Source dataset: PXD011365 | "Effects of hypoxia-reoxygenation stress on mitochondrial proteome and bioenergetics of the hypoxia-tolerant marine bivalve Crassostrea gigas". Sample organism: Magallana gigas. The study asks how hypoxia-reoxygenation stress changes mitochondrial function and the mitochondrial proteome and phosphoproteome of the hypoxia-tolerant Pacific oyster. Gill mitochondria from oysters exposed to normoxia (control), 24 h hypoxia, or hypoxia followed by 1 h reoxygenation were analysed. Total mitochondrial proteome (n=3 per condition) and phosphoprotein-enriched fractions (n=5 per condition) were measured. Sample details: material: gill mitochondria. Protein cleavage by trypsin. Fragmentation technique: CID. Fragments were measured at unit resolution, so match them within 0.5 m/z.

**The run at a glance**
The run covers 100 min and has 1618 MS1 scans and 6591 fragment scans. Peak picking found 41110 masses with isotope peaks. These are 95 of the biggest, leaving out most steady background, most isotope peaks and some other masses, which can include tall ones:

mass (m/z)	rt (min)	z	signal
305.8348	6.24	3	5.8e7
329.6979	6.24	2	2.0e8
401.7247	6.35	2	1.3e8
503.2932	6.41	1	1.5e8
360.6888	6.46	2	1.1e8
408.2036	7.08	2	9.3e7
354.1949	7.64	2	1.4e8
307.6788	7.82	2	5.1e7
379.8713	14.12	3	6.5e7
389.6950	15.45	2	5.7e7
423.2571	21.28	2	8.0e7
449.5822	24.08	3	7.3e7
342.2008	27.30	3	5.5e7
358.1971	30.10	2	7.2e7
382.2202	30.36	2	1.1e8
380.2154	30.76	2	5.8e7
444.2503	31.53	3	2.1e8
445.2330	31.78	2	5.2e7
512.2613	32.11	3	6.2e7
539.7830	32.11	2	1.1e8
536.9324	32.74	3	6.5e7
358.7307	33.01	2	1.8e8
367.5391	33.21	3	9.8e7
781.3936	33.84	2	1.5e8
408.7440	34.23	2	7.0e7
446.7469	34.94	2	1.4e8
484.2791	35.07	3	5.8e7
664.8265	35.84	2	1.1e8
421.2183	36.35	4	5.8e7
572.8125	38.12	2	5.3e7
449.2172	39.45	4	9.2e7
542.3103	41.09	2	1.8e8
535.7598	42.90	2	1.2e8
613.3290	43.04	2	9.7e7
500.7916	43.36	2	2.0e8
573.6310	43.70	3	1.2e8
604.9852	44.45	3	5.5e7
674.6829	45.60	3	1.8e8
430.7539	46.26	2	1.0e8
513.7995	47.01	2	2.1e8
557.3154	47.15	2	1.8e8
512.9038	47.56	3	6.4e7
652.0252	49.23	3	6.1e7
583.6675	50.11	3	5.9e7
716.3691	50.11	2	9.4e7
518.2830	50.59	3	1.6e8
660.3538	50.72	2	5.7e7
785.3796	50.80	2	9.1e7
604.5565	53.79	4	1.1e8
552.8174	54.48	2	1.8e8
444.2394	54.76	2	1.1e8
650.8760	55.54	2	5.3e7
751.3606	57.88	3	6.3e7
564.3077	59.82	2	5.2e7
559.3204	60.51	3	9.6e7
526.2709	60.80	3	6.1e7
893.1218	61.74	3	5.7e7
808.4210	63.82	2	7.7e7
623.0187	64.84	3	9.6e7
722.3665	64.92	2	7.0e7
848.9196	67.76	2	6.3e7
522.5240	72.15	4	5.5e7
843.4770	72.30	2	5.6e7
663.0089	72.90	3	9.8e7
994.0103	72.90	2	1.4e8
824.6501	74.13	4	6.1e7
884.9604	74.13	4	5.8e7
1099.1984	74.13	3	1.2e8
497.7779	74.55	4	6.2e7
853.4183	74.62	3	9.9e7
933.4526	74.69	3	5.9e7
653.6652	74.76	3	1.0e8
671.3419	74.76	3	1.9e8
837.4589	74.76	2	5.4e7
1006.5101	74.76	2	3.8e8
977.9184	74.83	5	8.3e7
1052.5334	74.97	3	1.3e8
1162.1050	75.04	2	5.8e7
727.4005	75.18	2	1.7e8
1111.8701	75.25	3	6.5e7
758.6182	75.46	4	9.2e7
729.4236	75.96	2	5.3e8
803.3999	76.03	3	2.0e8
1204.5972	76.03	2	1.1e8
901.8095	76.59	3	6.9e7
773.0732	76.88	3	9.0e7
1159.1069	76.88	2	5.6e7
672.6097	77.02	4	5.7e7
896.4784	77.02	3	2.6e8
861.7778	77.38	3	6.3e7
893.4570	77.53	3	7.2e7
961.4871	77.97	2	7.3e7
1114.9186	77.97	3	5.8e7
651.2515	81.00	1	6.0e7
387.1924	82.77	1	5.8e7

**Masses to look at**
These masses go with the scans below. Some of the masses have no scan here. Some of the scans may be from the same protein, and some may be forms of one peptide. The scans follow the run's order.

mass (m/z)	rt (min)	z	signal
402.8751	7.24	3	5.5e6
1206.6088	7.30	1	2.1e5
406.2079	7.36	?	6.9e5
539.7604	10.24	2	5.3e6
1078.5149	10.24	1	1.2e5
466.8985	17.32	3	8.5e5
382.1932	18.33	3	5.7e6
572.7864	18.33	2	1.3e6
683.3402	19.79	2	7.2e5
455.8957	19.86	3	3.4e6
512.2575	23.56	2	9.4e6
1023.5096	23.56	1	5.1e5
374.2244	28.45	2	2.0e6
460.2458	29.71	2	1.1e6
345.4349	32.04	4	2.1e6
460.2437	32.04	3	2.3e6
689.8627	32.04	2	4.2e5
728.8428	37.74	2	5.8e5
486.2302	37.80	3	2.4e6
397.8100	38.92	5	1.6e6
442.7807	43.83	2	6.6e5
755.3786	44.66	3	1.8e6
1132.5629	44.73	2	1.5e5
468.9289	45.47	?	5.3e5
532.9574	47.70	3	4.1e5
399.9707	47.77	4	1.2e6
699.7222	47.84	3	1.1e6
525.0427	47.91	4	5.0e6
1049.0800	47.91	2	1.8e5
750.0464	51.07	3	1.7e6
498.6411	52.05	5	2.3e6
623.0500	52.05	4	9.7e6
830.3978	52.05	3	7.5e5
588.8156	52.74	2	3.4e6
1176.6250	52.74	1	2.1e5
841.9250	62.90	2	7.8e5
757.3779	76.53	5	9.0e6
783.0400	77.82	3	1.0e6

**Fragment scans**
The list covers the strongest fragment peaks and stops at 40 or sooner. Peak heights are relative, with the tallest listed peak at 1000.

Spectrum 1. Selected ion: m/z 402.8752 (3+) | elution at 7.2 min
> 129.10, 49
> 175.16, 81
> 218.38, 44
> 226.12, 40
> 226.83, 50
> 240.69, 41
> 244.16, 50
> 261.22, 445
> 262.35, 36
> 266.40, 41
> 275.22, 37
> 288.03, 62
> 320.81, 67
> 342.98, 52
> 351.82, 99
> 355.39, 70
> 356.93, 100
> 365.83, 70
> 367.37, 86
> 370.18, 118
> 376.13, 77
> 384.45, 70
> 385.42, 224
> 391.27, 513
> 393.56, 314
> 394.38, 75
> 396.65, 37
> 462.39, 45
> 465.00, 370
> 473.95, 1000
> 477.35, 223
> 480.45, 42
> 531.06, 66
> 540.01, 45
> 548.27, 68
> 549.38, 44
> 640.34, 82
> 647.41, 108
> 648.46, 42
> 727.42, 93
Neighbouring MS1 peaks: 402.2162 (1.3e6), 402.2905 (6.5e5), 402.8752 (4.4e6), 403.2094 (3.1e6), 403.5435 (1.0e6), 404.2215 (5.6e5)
Marked peaks:
b3-H2O^2	175.16
b4^2	240.69
y2	261.22
y5^2	320.81
b6-H2O^2	356.93
b6^2	365.83
b3	367.37
b8-H2O^2	465.00
b8^2	473.95
y4	477.35
b4	480.45
y9^2	540.01
y5	640.34
y6	727.42
What it could be:
1) KHTLSYTDNK, 99%

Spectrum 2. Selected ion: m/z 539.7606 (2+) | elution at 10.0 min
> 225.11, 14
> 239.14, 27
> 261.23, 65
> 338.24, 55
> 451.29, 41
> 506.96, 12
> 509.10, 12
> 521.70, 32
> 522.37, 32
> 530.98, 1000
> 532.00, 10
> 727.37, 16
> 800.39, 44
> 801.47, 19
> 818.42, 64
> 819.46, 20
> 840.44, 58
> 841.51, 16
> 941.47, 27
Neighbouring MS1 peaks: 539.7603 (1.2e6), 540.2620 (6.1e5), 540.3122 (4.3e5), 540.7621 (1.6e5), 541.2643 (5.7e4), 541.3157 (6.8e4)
Marked peaks:
b2	239.14
y2	261.23
precursor-H2O^2	530.98
b7-H2O	800.39
b7-H2O+i	801.47
b7	818.42
b7+i	819.46
y7	840.44
y7+i	841.51
y8	941.47
What it could be:
1) HTLSYTDNK, 99%

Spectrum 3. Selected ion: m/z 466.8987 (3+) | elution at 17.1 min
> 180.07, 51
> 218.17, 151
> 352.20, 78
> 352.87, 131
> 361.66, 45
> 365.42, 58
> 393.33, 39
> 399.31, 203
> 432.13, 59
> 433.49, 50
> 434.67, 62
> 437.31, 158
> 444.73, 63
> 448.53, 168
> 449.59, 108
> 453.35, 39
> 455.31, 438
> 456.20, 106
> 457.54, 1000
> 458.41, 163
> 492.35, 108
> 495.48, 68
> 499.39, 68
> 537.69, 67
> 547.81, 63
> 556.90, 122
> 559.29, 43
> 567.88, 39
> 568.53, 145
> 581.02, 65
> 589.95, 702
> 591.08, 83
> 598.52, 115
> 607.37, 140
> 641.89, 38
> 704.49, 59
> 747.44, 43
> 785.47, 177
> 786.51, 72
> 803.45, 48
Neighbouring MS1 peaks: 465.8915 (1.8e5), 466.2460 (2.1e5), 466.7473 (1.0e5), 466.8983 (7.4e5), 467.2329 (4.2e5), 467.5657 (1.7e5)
Marked peaks: -
What it could be: no peptide assigned

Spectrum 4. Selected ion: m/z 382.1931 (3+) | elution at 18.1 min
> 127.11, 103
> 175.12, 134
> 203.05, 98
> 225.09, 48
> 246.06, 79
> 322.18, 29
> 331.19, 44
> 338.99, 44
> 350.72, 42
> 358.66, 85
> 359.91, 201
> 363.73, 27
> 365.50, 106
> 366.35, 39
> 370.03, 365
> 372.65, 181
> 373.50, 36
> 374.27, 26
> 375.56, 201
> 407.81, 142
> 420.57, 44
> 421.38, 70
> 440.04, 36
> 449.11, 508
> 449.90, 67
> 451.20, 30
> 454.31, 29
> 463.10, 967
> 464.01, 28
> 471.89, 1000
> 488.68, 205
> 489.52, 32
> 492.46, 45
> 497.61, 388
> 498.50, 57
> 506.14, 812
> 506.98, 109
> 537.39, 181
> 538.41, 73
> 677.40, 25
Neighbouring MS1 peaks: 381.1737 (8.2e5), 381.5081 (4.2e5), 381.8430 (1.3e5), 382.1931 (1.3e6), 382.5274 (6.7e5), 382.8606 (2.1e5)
Marked peaks:
y1	175.12
b2	203.05
y2	322.18
b3	331.19
y6^2	350.72
y9^3	358.66
y7^2	407.81
y3	421.38
y8^2	471.89
y4	492.46
y9^2	537.39
What it could be:
1) AMQNHAAVFR, 99%

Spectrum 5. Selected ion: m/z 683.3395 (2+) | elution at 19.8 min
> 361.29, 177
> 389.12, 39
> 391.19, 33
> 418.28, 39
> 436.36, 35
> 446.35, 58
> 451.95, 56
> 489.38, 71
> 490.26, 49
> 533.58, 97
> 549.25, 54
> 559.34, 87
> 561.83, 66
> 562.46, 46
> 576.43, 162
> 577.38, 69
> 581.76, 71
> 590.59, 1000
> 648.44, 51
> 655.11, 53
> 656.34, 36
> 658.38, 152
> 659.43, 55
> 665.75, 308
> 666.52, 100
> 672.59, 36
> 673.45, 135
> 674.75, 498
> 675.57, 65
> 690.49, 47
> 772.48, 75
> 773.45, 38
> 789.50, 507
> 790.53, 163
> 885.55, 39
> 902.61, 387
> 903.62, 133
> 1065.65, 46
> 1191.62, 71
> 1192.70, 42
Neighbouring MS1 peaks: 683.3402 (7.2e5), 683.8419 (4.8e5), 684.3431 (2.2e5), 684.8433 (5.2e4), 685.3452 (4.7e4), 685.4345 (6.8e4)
Marked peaks:
y3	361.29
a5	436.36
b5-H2O	446.35
y8^2	451.95
y4	489.38
y9^2	533.58
b6-H2O or y5-NH3	559.34
y10^2	561.83
y5	576.43
b6	577.38
y11^2	590.59
a7	648.44
y12^2	655.11
b7-H2O	658.38
y6-NH3	673.45
precursor-H2O^2	674.75
y6	690.49
y7	789.50
y8-NH3	885.55
y8	902.61
y8+i	903.62
y9	1065.65
b12	1191.62
b12+i	1192.70
What it could be:
1) GEGGYLVNSKGER, 99%

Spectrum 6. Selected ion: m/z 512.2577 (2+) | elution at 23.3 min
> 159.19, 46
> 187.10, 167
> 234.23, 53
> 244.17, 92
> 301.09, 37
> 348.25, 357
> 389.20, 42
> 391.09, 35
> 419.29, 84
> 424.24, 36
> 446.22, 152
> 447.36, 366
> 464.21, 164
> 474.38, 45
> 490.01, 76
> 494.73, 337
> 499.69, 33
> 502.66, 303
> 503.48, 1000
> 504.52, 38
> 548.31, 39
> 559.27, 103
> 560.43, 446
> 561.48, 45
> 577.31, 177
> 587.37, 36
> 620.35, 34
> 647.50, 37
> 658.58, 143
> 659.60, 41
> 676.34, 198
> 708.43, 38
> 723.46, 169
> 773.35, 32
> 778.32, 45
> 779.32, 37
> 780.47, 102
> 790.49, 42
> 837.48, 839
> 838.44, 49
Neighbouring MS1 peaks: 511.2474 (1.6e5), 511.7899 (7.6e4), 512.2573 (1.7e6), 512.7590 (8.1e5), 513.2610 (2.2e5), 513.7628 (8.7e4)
Against scan 5, the neutral mass is about 342.16 Da lighter. Shared peaks include that scan's b6. Shifted by that mass: that scan's y5 to 234.23 (y2 here), y6 to 348.25 (y3 here), y7 to 447.36 (y4 here), y8 to 560.43 (y5 here), y9 to 723.46 (y6 here).
Marked peaks:
a2	159.19
b2	187.10
y2	234.23
b3	244.17
b4	301.09
y3	348.25
y8^2	419.29
b5-H2O	446.22
y4	447.36
b5	464.21
precursor-H2O^2	503.48
b6-H2O	559.27
y5	560.43
y5+i	561.48
b6	577.31
b7	676.34
y6	723.46
b8-NH3	773.35
y7	780.47
b8	790.49
y8	837.48
y8+i	838.44
What it could be:
1) GEGGYLVNSK, 99%

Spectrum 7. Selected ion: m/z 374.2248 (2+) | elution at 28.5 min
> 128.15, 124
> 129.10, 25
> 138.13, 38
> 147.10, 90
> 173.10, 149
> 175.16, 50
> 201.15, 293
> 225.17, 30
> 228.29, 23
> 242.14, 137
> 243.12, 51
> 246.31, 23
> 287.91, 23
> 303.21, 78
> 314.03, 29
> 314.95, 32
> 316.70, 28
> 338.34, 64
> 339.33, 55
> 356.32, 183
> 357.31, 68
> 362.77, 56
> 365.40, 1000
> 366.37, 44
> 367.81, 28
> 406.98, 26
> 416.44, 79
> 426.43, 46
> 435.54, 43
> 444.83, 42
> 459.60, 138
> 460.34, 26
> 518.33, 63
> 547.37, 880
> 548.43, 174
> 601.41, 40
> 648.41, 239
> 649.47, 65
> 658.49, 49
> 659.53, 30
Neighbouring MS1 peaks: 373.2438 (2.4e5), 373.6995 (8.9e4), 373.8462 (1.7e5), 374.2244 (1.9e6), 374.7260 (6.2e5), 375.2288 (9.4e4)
Marked peaks:
y1	147.10
a2	173.10
b2	201.15
y2-H2O	228.29
y2	246.31
y3	303.21
precursor-H2O^2	365.40
y4	416.44
y5	547.37
y5+i	548.43
b6	601.41
y6	648.41
y6+i	649.47
What it could be:
1) VTMIGVK, 70%
2) VTMLGVK, 25%
The sequence fits with Ile and with Leu.

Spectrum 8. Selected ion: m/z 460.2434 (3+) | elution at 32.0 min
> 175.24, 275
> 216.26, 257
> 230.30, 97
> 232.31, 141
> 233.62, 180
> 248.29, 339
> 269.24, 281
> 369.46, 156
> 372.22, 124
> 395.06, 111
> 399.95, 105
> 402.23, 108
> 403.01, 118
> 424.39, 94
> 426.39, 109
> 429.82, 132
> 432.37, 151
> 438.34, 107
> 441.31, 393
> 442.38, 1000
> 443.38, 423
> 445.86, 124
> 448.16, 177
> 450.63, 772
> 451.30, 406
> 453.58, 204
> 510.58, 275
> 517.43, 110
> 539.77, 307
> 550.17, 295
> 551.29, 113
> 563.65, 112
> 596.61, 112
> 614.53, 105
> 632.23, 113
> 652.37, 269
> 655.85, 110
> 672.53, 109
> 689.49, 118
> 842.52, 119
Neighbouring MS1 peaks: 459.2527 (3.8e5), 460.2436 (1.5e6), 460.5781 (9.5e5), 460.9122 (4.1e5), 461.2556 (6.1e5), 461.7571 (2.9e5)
Marked peaks:
y1	175.24
y5^2	269.24
y3	369.46
a3	372.22
y10^2	539.77
b5	614.53
y6	652.37
b7	842.52
What it could be:
1) YHVTIIDAPGHR, 99%

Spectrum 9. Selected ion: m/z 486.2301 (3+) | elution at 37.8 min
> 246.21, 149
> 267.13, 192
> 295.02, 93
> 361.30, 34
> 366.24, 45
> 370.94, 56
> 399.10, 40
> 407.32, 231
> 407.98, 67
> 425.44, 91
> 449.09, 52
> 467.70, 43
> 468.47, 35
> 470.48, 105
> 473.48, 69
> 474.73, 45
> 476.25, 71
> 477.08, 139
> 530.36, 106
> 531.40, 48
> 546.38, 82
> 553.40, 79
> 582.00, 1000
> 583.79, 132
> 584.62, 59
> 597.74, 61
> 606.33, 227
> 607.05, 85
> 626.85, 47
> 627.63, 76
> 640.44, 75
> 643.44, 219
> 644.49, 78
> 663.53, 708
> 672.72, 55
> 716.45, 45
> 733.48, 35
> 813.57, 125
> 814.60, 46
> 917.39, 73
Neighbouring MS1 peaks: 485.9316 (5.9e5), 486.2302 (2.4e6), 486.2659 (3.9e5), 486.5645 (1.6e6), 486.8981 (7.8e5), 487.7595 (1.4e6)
Marked peaks:
y2	246.21
a2	267.13
b2	295.02
b3	366.24
b7^2	425.44
y4	476.25
y9^2	546.38
y10^2	582.00
b10^2	606.33
y5	607.05
y11^2	663.53
What it could be:
1) MYAINKEMDDVK, 99%

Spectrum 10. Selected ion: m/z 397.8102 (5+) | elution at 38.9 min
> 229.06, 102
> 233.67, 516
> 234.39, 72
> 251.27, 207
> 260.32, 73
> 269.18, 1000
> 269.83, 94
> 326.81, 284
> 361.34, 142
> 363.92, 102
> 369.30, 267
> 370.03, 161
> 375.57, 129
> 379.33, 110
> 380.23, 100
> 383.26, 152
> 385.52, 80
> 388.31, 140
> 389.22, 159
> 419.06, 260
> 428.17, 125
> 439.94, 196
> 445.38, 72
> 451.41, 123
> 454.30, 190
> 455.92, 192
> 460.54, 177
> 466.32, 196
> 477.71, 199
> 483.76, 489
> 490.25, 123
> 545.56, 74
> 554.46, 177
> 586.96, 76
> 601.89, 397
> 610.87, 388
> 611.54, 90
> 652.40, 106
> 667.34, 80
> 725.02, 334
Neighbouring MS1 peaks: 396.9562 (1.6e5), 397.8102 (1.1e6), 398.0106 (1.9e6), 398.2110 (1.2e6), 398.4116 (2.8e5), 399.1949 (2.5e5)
Relative to scan 8, the neutral mass is about 606.31 Da heavier. Shared peaks include that scan's y3, y5^2 and y6.
Marked peaks:
y4^2	233.67
y5^2	269.18
y6^2	326.81
y3	369.30
y7^2	383.26
b6^2	385.52
y8^2	439.94
y12^3	460.54
y4	466.32
b12^3	483.76
y9^2	490.25
b9-H2O^2	545.56
b9^2	554.46
b10-H2O^2	601.89
b10^2	610.87
y6	652.40
b11^2	667.34
b12^2	725.02
What it could be:
1) FETTKYHVTIIDAPGHR, 99%

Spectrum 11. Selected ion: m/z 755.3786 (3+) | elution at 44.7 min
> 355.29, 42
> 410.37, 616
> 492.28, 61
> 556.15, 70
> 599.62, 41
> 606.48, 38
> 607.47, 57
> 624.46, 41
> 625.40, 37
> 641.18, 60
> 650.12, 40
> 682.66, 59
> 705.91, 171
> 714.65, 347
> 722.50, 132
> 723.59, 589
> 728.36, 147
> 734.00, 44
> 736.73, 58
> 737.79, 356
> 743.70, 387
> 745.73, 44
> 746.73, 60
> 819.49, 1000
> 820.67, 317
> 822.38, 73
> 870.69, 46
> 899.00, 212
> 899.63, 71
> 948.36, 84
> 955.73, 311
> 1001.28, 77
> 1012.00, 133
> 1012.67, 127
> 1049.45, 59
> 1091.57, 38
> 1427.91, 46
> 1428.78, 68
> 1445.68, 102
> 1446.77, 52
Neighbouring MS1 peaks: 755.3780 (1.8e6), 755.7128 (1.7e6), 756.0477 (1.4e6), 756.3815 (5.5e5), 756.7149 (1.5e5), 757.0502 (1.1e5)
Marked peaks:
b3	355.29
y7^2	410.37
b6-H2O	606.48
b6	624.46
b13-H2O^2	714.65
y6	722.50
b13^2	723.59
y7	819.49
y15^2	870.69
y16^2	899.00
y8	948.36
y17^2	955.73
y18^2	1012.00
y9	1049.45
b13-NH3	1428.78
b13	1445.68
b13+i	1446.77
What it could be:
1) QLIIGVNKM[Oxidation]DSTEPPYSEAR, 99%

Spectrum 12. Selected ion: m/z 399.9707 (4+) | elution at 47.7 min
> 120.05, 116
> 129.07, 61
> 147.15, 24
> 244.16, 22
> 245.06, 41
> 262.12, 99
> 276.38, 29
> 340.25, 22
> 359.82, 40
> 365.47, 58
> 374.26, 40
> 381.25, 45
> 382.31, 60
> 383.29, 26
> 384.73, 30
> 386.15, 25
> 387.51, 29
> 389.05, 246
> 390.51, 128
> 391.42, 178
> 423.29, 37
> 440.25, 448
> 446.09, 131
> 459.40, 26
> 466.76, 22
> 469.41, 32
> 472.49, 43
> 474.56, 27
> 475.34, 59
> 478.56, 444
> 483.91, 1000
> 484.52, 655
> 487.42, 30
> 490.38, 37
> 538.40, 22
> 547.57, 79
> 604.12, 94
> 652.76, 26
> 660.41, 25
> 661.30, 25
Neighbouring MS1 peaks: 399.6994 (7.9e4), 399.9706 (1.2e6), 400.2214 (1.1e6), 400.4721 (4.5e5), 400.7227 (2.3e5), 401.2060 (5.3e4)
Marked peaks:
immonium F	120.05
y1	147.15
b2-H2O	244.16
b2-NH3	245.06
b2	262.12
y6^2	390.51
b3	391.42
y3	423.29
y11^3 or y7-H2O^2	446.09
b8^2	459.40
b12^3	484.52
y9^2	547.57
y10^2	604.12
What it could be:
1) FNEIKGEVEKYIK, 99%

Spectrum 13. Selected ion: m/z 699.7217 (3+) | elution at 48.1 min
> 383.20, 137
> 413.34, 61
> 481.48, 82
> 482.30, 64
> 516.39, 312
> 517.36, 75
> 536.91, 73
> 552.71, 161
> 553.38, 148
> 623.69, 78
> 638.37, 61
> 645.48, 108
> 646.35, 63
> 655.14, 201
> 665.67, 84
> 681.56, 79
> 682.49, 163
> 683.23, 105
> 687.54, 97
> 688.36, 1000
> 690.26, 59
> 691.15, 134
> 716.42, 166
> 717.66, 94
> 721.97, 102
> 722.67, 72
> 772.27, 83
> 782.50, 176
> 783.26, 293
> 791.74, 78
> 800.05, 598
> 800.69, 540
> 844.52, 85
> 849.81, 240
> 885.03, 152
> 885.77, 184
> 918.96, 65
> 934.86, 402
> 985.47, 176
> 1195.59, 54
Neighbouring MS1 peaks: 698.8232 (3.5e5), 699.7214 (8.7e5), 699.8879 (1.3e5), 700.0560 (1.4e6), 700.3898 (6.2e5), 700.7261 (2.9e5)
Marked peaks:
b4-NH3	383.20
y5	516.39
y5+i	517.36
y10^2	536.91
y18^3	623.69
b7-NH3	638.37
y6	645.48
y12^2	665.67
b13-H2O^2	682.49
y7	716.42
y13^2	721.97
b15-H2O^2	782.50
y15^2	800.05
y8	844.52
y16^2	849.81
y17^2	885.03
y18^2	934.86
y19^2	985.47
What it could be:
1) QTVAVGVIKEVEKAEPSQGK, 99%

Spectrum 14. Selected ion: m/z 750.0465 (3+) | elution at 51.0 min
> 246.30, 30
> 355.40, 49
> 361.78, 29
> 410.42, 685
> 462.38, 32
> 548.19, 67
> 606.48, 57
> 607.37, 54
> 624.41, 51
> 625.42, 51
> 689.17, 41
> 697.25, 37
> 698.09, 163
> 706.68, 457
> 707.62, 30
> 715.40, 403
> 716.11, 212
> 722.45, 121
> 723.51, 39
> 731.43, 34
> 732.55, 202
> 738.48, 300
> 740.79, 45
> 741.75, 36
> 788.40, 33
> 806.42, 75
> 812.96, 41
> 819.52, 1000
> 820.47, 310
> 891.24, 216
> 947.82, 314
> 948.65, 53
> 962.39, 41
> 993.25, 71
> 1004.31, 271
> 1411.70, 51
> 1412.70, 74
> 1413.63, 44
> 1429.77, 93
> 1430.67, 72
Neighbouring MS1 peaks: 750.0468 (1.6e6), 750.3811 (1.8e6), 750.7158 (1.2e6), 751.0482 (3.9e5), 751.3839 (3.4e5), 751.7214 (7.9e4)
Compared with scan 11, this peptide measures about 16.00 Da lighter. Recurring here: that scan's b3, b6, y6, y7 and y7^2. Moved by the same mass, divided by the ion's charge: that scan's b13 to 1429.77, b13^2 to 715.40, y16^2 to 891.24, y17^2 to 947.82, y18^2 to 1004.31.
Marked peaks:
y2	246.30
b3	355.40
y6^2	361.78
y7^2	410.42
y4	462.38
b6-H2O	606.48
b6	624.41
b13-H2O^2	706.68
b13^2	715.40
y6	722.45
y6+i	723.51
b7	738.48
y7	819.52
y7+i	820.47
y16^2	891.24
y17^2	947.82
b18-H2O^2	993.25
y18^2	1004.31
b13	1429.77
b13+i	1430.67
What it could be:
1) QLIIGVNKMDSTEPPYSEAR, 99%

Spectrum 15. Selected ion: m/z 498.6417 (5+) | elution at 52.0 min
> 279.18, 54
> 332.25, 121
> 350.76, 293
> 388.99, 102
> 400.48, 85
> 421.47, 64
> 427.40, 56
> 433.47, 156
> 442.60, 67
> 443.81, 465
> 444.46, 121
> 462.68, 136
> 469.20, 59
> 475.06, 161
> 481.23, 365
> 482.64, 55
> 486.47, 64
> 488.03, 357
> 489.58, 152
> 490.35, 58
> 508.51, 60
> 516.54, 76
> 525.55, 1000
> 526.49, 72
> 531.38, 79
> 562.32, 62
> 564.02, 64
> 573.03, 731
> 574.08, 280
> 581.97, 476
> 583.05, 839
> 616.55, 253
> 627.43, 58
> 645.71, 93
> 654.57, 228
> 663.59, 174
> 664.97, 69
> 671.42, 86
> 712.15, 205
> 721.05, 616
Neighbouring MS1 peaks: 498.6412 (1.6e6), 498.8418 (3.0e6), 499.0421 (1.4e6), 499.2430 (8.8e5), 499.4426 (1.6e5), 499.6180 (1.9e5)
Marked peaks:
y3	332.25
y10^3	388.99
y7^2	400.48
b11^3	481.23
y9^2	525.55
b9^2	581.97
y10^2	583.05
b10^2	663.59
y6	671.42
b11^2	721.05
What it could be:
1) EDFKERLDEYDYSKPLEGQK, 99%

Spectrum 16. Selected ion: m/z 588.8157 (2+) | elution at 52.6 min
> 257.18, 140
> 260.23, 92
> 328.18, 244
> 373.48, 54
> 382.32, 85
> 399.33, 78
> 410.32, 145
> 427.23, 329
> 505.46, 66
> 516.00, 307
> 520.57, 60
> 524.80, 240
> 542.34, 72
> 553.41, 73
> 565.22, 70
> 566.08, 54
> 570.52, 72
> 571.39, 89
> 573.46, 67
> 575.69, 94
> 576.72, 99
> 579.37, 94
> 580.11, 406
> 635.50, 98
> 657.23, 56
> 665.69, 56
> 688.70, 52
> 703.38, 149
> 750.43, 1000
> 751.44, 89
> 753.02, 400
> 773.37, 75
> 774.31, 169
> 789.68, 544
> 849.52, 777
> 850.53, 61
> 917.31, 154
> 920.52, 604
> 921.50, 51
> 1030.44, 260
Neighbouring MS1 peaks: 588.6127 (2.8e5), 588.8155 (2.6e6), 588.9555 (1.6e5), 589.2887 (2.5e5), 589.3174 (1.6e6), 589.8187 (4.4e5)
Marked peaks:
b3	257.18
y2	260.23
b4	328.18
y3	373.48
a5	399.33
b5-NH3	410.32
b5	427.23
y9-H2O^2	516.00
y9^2	524.80
b6	542.34
y10^2	553.41
precursor-H2O^2	580.11
y5	635.50
b7	657.23
y6	750.43
y6+i	751.44
y7	849.52
y7+i	850.53
b9	917.31
y8	920.52
y8+i	921.50
b10	1030.44
What it could be:
1) AGQAVDDFILK, 99%

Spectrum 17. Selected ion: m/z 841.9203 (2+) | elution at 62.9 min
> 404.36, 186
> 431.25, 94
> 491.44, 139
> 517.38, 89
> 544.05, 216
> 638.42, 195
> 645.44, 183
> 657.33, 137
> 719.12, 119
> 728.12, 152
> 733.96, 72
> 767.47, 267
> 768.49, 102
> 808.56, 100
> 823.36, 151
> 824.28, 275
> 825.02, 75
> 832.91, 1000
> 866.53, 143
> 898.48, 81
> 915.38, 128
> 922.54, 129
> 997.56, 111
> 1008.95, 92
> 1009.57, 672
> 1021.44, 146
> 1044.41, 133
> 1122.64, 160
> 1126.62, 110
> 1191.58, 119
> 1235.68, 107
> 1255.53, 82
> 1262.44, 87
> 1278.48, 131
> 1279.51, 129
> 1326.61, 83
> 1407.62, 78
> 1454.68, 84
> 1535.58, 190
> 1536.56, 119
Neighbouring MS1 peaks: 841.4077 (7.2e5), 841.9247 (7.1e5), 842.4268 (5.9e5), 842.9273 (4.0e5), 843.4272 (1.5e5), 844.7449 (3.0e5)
Marked peaks:
y3	404.36
b4-NH3	431.25
y4	517.38
y6	645.44
b6-NH3	657.33
y7	808.56
precursor-H2O^2	832.91
y8	922.54
y9	1009.57
b9-NH3	1021.44
y10	1122.64
y11	1235.68
b13	1407.62
What it could be:
1) QFGDLISNYGAIQEK, 99%

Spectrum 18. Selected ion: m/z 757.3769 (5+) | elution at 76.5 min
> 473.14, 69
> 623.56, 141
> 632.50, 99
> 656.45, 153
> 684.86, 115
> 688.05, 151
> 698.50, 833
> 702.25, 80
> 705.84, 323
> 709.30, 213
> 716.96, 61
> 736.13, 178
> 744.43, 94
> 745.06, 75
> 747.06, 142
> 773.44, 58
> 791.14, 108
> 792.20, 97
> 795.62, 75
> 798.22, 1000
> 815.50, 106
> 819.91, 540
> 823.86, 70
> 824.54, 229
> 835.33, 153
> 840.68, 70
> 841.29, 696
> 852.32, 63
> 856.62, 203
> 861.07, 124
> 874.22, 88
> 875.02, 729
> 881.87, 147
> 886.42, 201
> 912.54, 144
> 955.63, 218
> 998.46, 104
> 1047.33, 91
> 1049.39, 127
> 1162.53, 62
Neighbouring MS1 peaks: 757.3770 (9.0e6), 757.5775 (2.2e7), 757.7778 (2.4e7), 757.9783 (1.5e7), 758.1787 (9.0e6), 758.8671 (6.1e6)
Marked peaks:
b4-H2O	473.14
b6-H2O	702.25
b7	791.14
y21^3	840.68
y7	875.02
y16^2 or y25^3	998.46
b9	1049.39
b10	1162.53
What it could be:
1) EITFDNAEELTEEGLPFLILFHHPDDKDITQR, 90%

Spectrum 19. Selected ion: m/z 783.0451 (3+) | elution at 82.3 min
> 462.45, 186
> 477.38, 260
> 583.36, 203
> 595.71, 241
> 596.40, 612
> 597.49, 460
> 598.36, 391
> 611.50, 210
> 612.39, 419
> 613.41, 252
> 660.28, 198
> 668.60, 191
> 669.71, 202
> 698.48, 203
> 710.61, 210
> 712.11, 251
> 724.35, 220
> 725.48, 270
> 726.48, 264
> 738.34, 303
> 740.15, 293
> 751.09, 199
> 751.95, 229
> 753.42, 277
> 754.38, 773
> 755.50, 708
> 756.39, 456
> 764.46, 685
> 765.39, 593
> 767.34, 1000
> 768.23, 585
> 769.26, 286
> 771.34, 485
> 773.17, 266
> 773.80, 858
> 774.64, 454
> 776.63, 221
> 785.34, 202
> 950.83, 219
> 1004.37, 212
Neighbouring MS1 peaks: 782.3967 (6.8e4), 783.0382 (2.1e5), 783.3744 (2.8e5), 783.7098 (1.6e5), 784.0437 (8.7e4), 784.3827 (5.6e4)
Marked peaks: -
What it could be: unknown

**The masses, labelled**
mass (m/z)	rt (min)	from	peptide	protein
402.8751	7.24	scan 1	KHTLSYTDNK	Succinate dehydrogenase [ubiquinone] flavoprotein subunit, mitochondrial (A0A8W8N2K5)
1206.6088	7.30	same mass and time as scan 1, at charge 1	KHTLSYTDNK	Succinate dehydrogenase [ubiquinone] flavoprotein subunit, mitochondrial (A0A8W8N2K5)
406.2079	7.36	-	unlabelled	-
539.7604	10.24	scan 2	HTLSYTDNK	Succinate dehydrogenase [ubiquinone] flavoprotein subunit, mitochondrial (A0A8W8N2K5)
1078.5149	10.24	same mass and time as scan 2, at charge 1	HTLSYTDNK	Succinate dehydrogenase [ubiquinone] flavoprotein subunit, mitochondrial (A0A8W8N2K5)
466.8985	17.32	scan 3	unlabelled	-
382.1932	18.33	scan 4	AMQNHAAVFR	Succinate dehydrogenase [ubiquinone] flavoprotein subunit, mitochondrial (A0A8W8N2K5)
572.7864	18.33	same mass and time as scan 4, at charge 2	AMQNHAAVFR	Succinate dehydrogenase [ubiquinone] flavoprotein subunit, mitochondrial (A0A8W8N2K5)
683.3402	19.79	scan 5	GEGGYLVNSKGER	Succinate dehydrogenase [ubiquinone] flavoprotein subunit, mitochondrial (A0A8W8N2K5)
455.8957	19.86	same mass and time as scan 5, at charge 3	GEGGYLVNSKGER	Succinate dehydrogenase [ubiquinone] flavoprotein subunit, mitochondrial (A0A8W8N2K5)
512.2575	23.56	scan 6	GEGGYLVNSK	Succinate dehydrogenase [ubiquinone] flavoprotein subunit, mitochondrial (A0A8W8N2K5)
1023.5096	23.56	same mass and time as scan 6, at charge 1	GEGGYLVNSK	Succinate dehydrogenase [ubiquinone] flavoprotein subunit, mitochondrial (A0A8W8N2K5)
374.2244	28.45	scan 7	VTMIGVK (I or L uncertain)	alpha-L-fucosidase (K1QC19)
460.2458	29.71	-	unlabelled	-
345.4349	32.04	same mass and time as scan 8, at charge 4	YHVTIIDAPGHR	EF1-alpha
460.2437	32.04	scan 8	YHVTIIDAPGHR	EF1-alpha
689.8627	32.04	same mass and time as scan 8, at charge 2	YHVTIIDAPGHR	EF1-alpha
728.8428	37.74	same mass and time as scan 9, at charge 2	MYAINKEMDDVK	Succinate dehydrogenase [ubiquinone] flavoprotein subunit, mitochondrial (A0A8W8N2K5)
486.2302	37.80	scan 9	MYAINKEMDDVK	Succinate dehydrogenase [ubiquinone] flavoprotein subunit, mitochondrial (A0A8W8N2K5)
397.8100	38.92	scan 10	FETTKYHVTIIDAPGHR	EF1-alpha
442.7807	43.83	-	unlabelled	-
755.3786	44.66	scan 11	QLIIGVNKM[Oxidation]DSTEPPYSEAR	EF1-alpha
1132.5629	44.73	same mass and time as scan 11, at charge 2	QLIIGVNKM[Oxidation]DSTEPPYSEAR	EF1-alpha
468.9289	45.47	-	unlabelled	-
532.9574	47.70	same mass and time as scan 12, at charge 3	FNEIKGEVEKYIK	EF1-alpha
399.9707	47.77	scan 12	FNEIKGEVEKYIK	EF1-alpha
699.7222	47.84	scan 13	QTVAVGVIKEVEKAEPSQGK	EF1-alpha
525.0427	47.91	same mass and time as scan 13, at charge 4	QTVAVGVIKEVEKAEPSQGK	EF1-alpha
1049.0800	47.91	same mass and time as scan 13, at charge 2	QTVAVGVIKEVEKAEPSQGK	EF1-alpha
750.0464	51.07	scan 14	QLIIGVNKMDSTEPPYSEAR	EF1-alpha
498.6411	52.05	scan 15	EDFKERLDEYDYSKPLEGQK	Succinate dehydrogenase [ubiquinone] flavoprotein subunit, mitochondrial (A0A8W8N2K5)
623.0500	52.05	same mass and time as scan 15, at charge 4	EDFKERLDEYDYSKPLEGQK	Succinate dehydrogenase [ubiquinone] flavoprotein subunit, mitochondrial (A0A8W8N2K5)
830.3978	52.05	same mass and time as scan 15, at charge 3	EDFKERLDEYDYSKPLEGQK	Succinate dehydrogenase [ubiquinone] flavoprotein subunit, mitochondrial (A0A8W8N2K5)
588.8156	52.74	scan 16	AGQAVDDFILK	6-phosphogluconate dehydrogenase, decarboxylating (K1RH70)
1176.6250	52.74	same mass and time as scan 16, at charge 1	AGQAVDDFILK	6-phosphogluconate dehydrogenase, decarboxylating (K1RH70)
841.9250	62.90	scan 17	QFGDLISNYGAIQEK	Very long-chain specific acyl-CoA dehydrogenase, mitochondrial (A0A8W8IL55)
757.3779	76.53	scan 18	EITFDNAEELTEEGLPFLILFHHPDDKDITQR	Thioredoxin domain-containing protein (A0A8W8KVI2)
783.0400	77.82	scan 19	unlabelled	-

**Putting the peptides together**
- Scans 1, 2, 4, 5, 6, 9 and 15: 7 peptides of Succinate dehydrogenase [ubiquinone] flavoprotein subunit, mitochondrial (A0A8W8N2K5, Magallana gigas). These scans cover residues 315-327, 520-529, 541-552, 597-616 and 626-635 of its 664 residues.
- Scans 8, 10, 11, 12, 13 and 14: 5 peptides of Elongation factor 1-alpha (EF1-alpha, Q75W48, Magallana gigas). These scans cover residues 80-96, 147-179 and 431-450 of its 462 residues.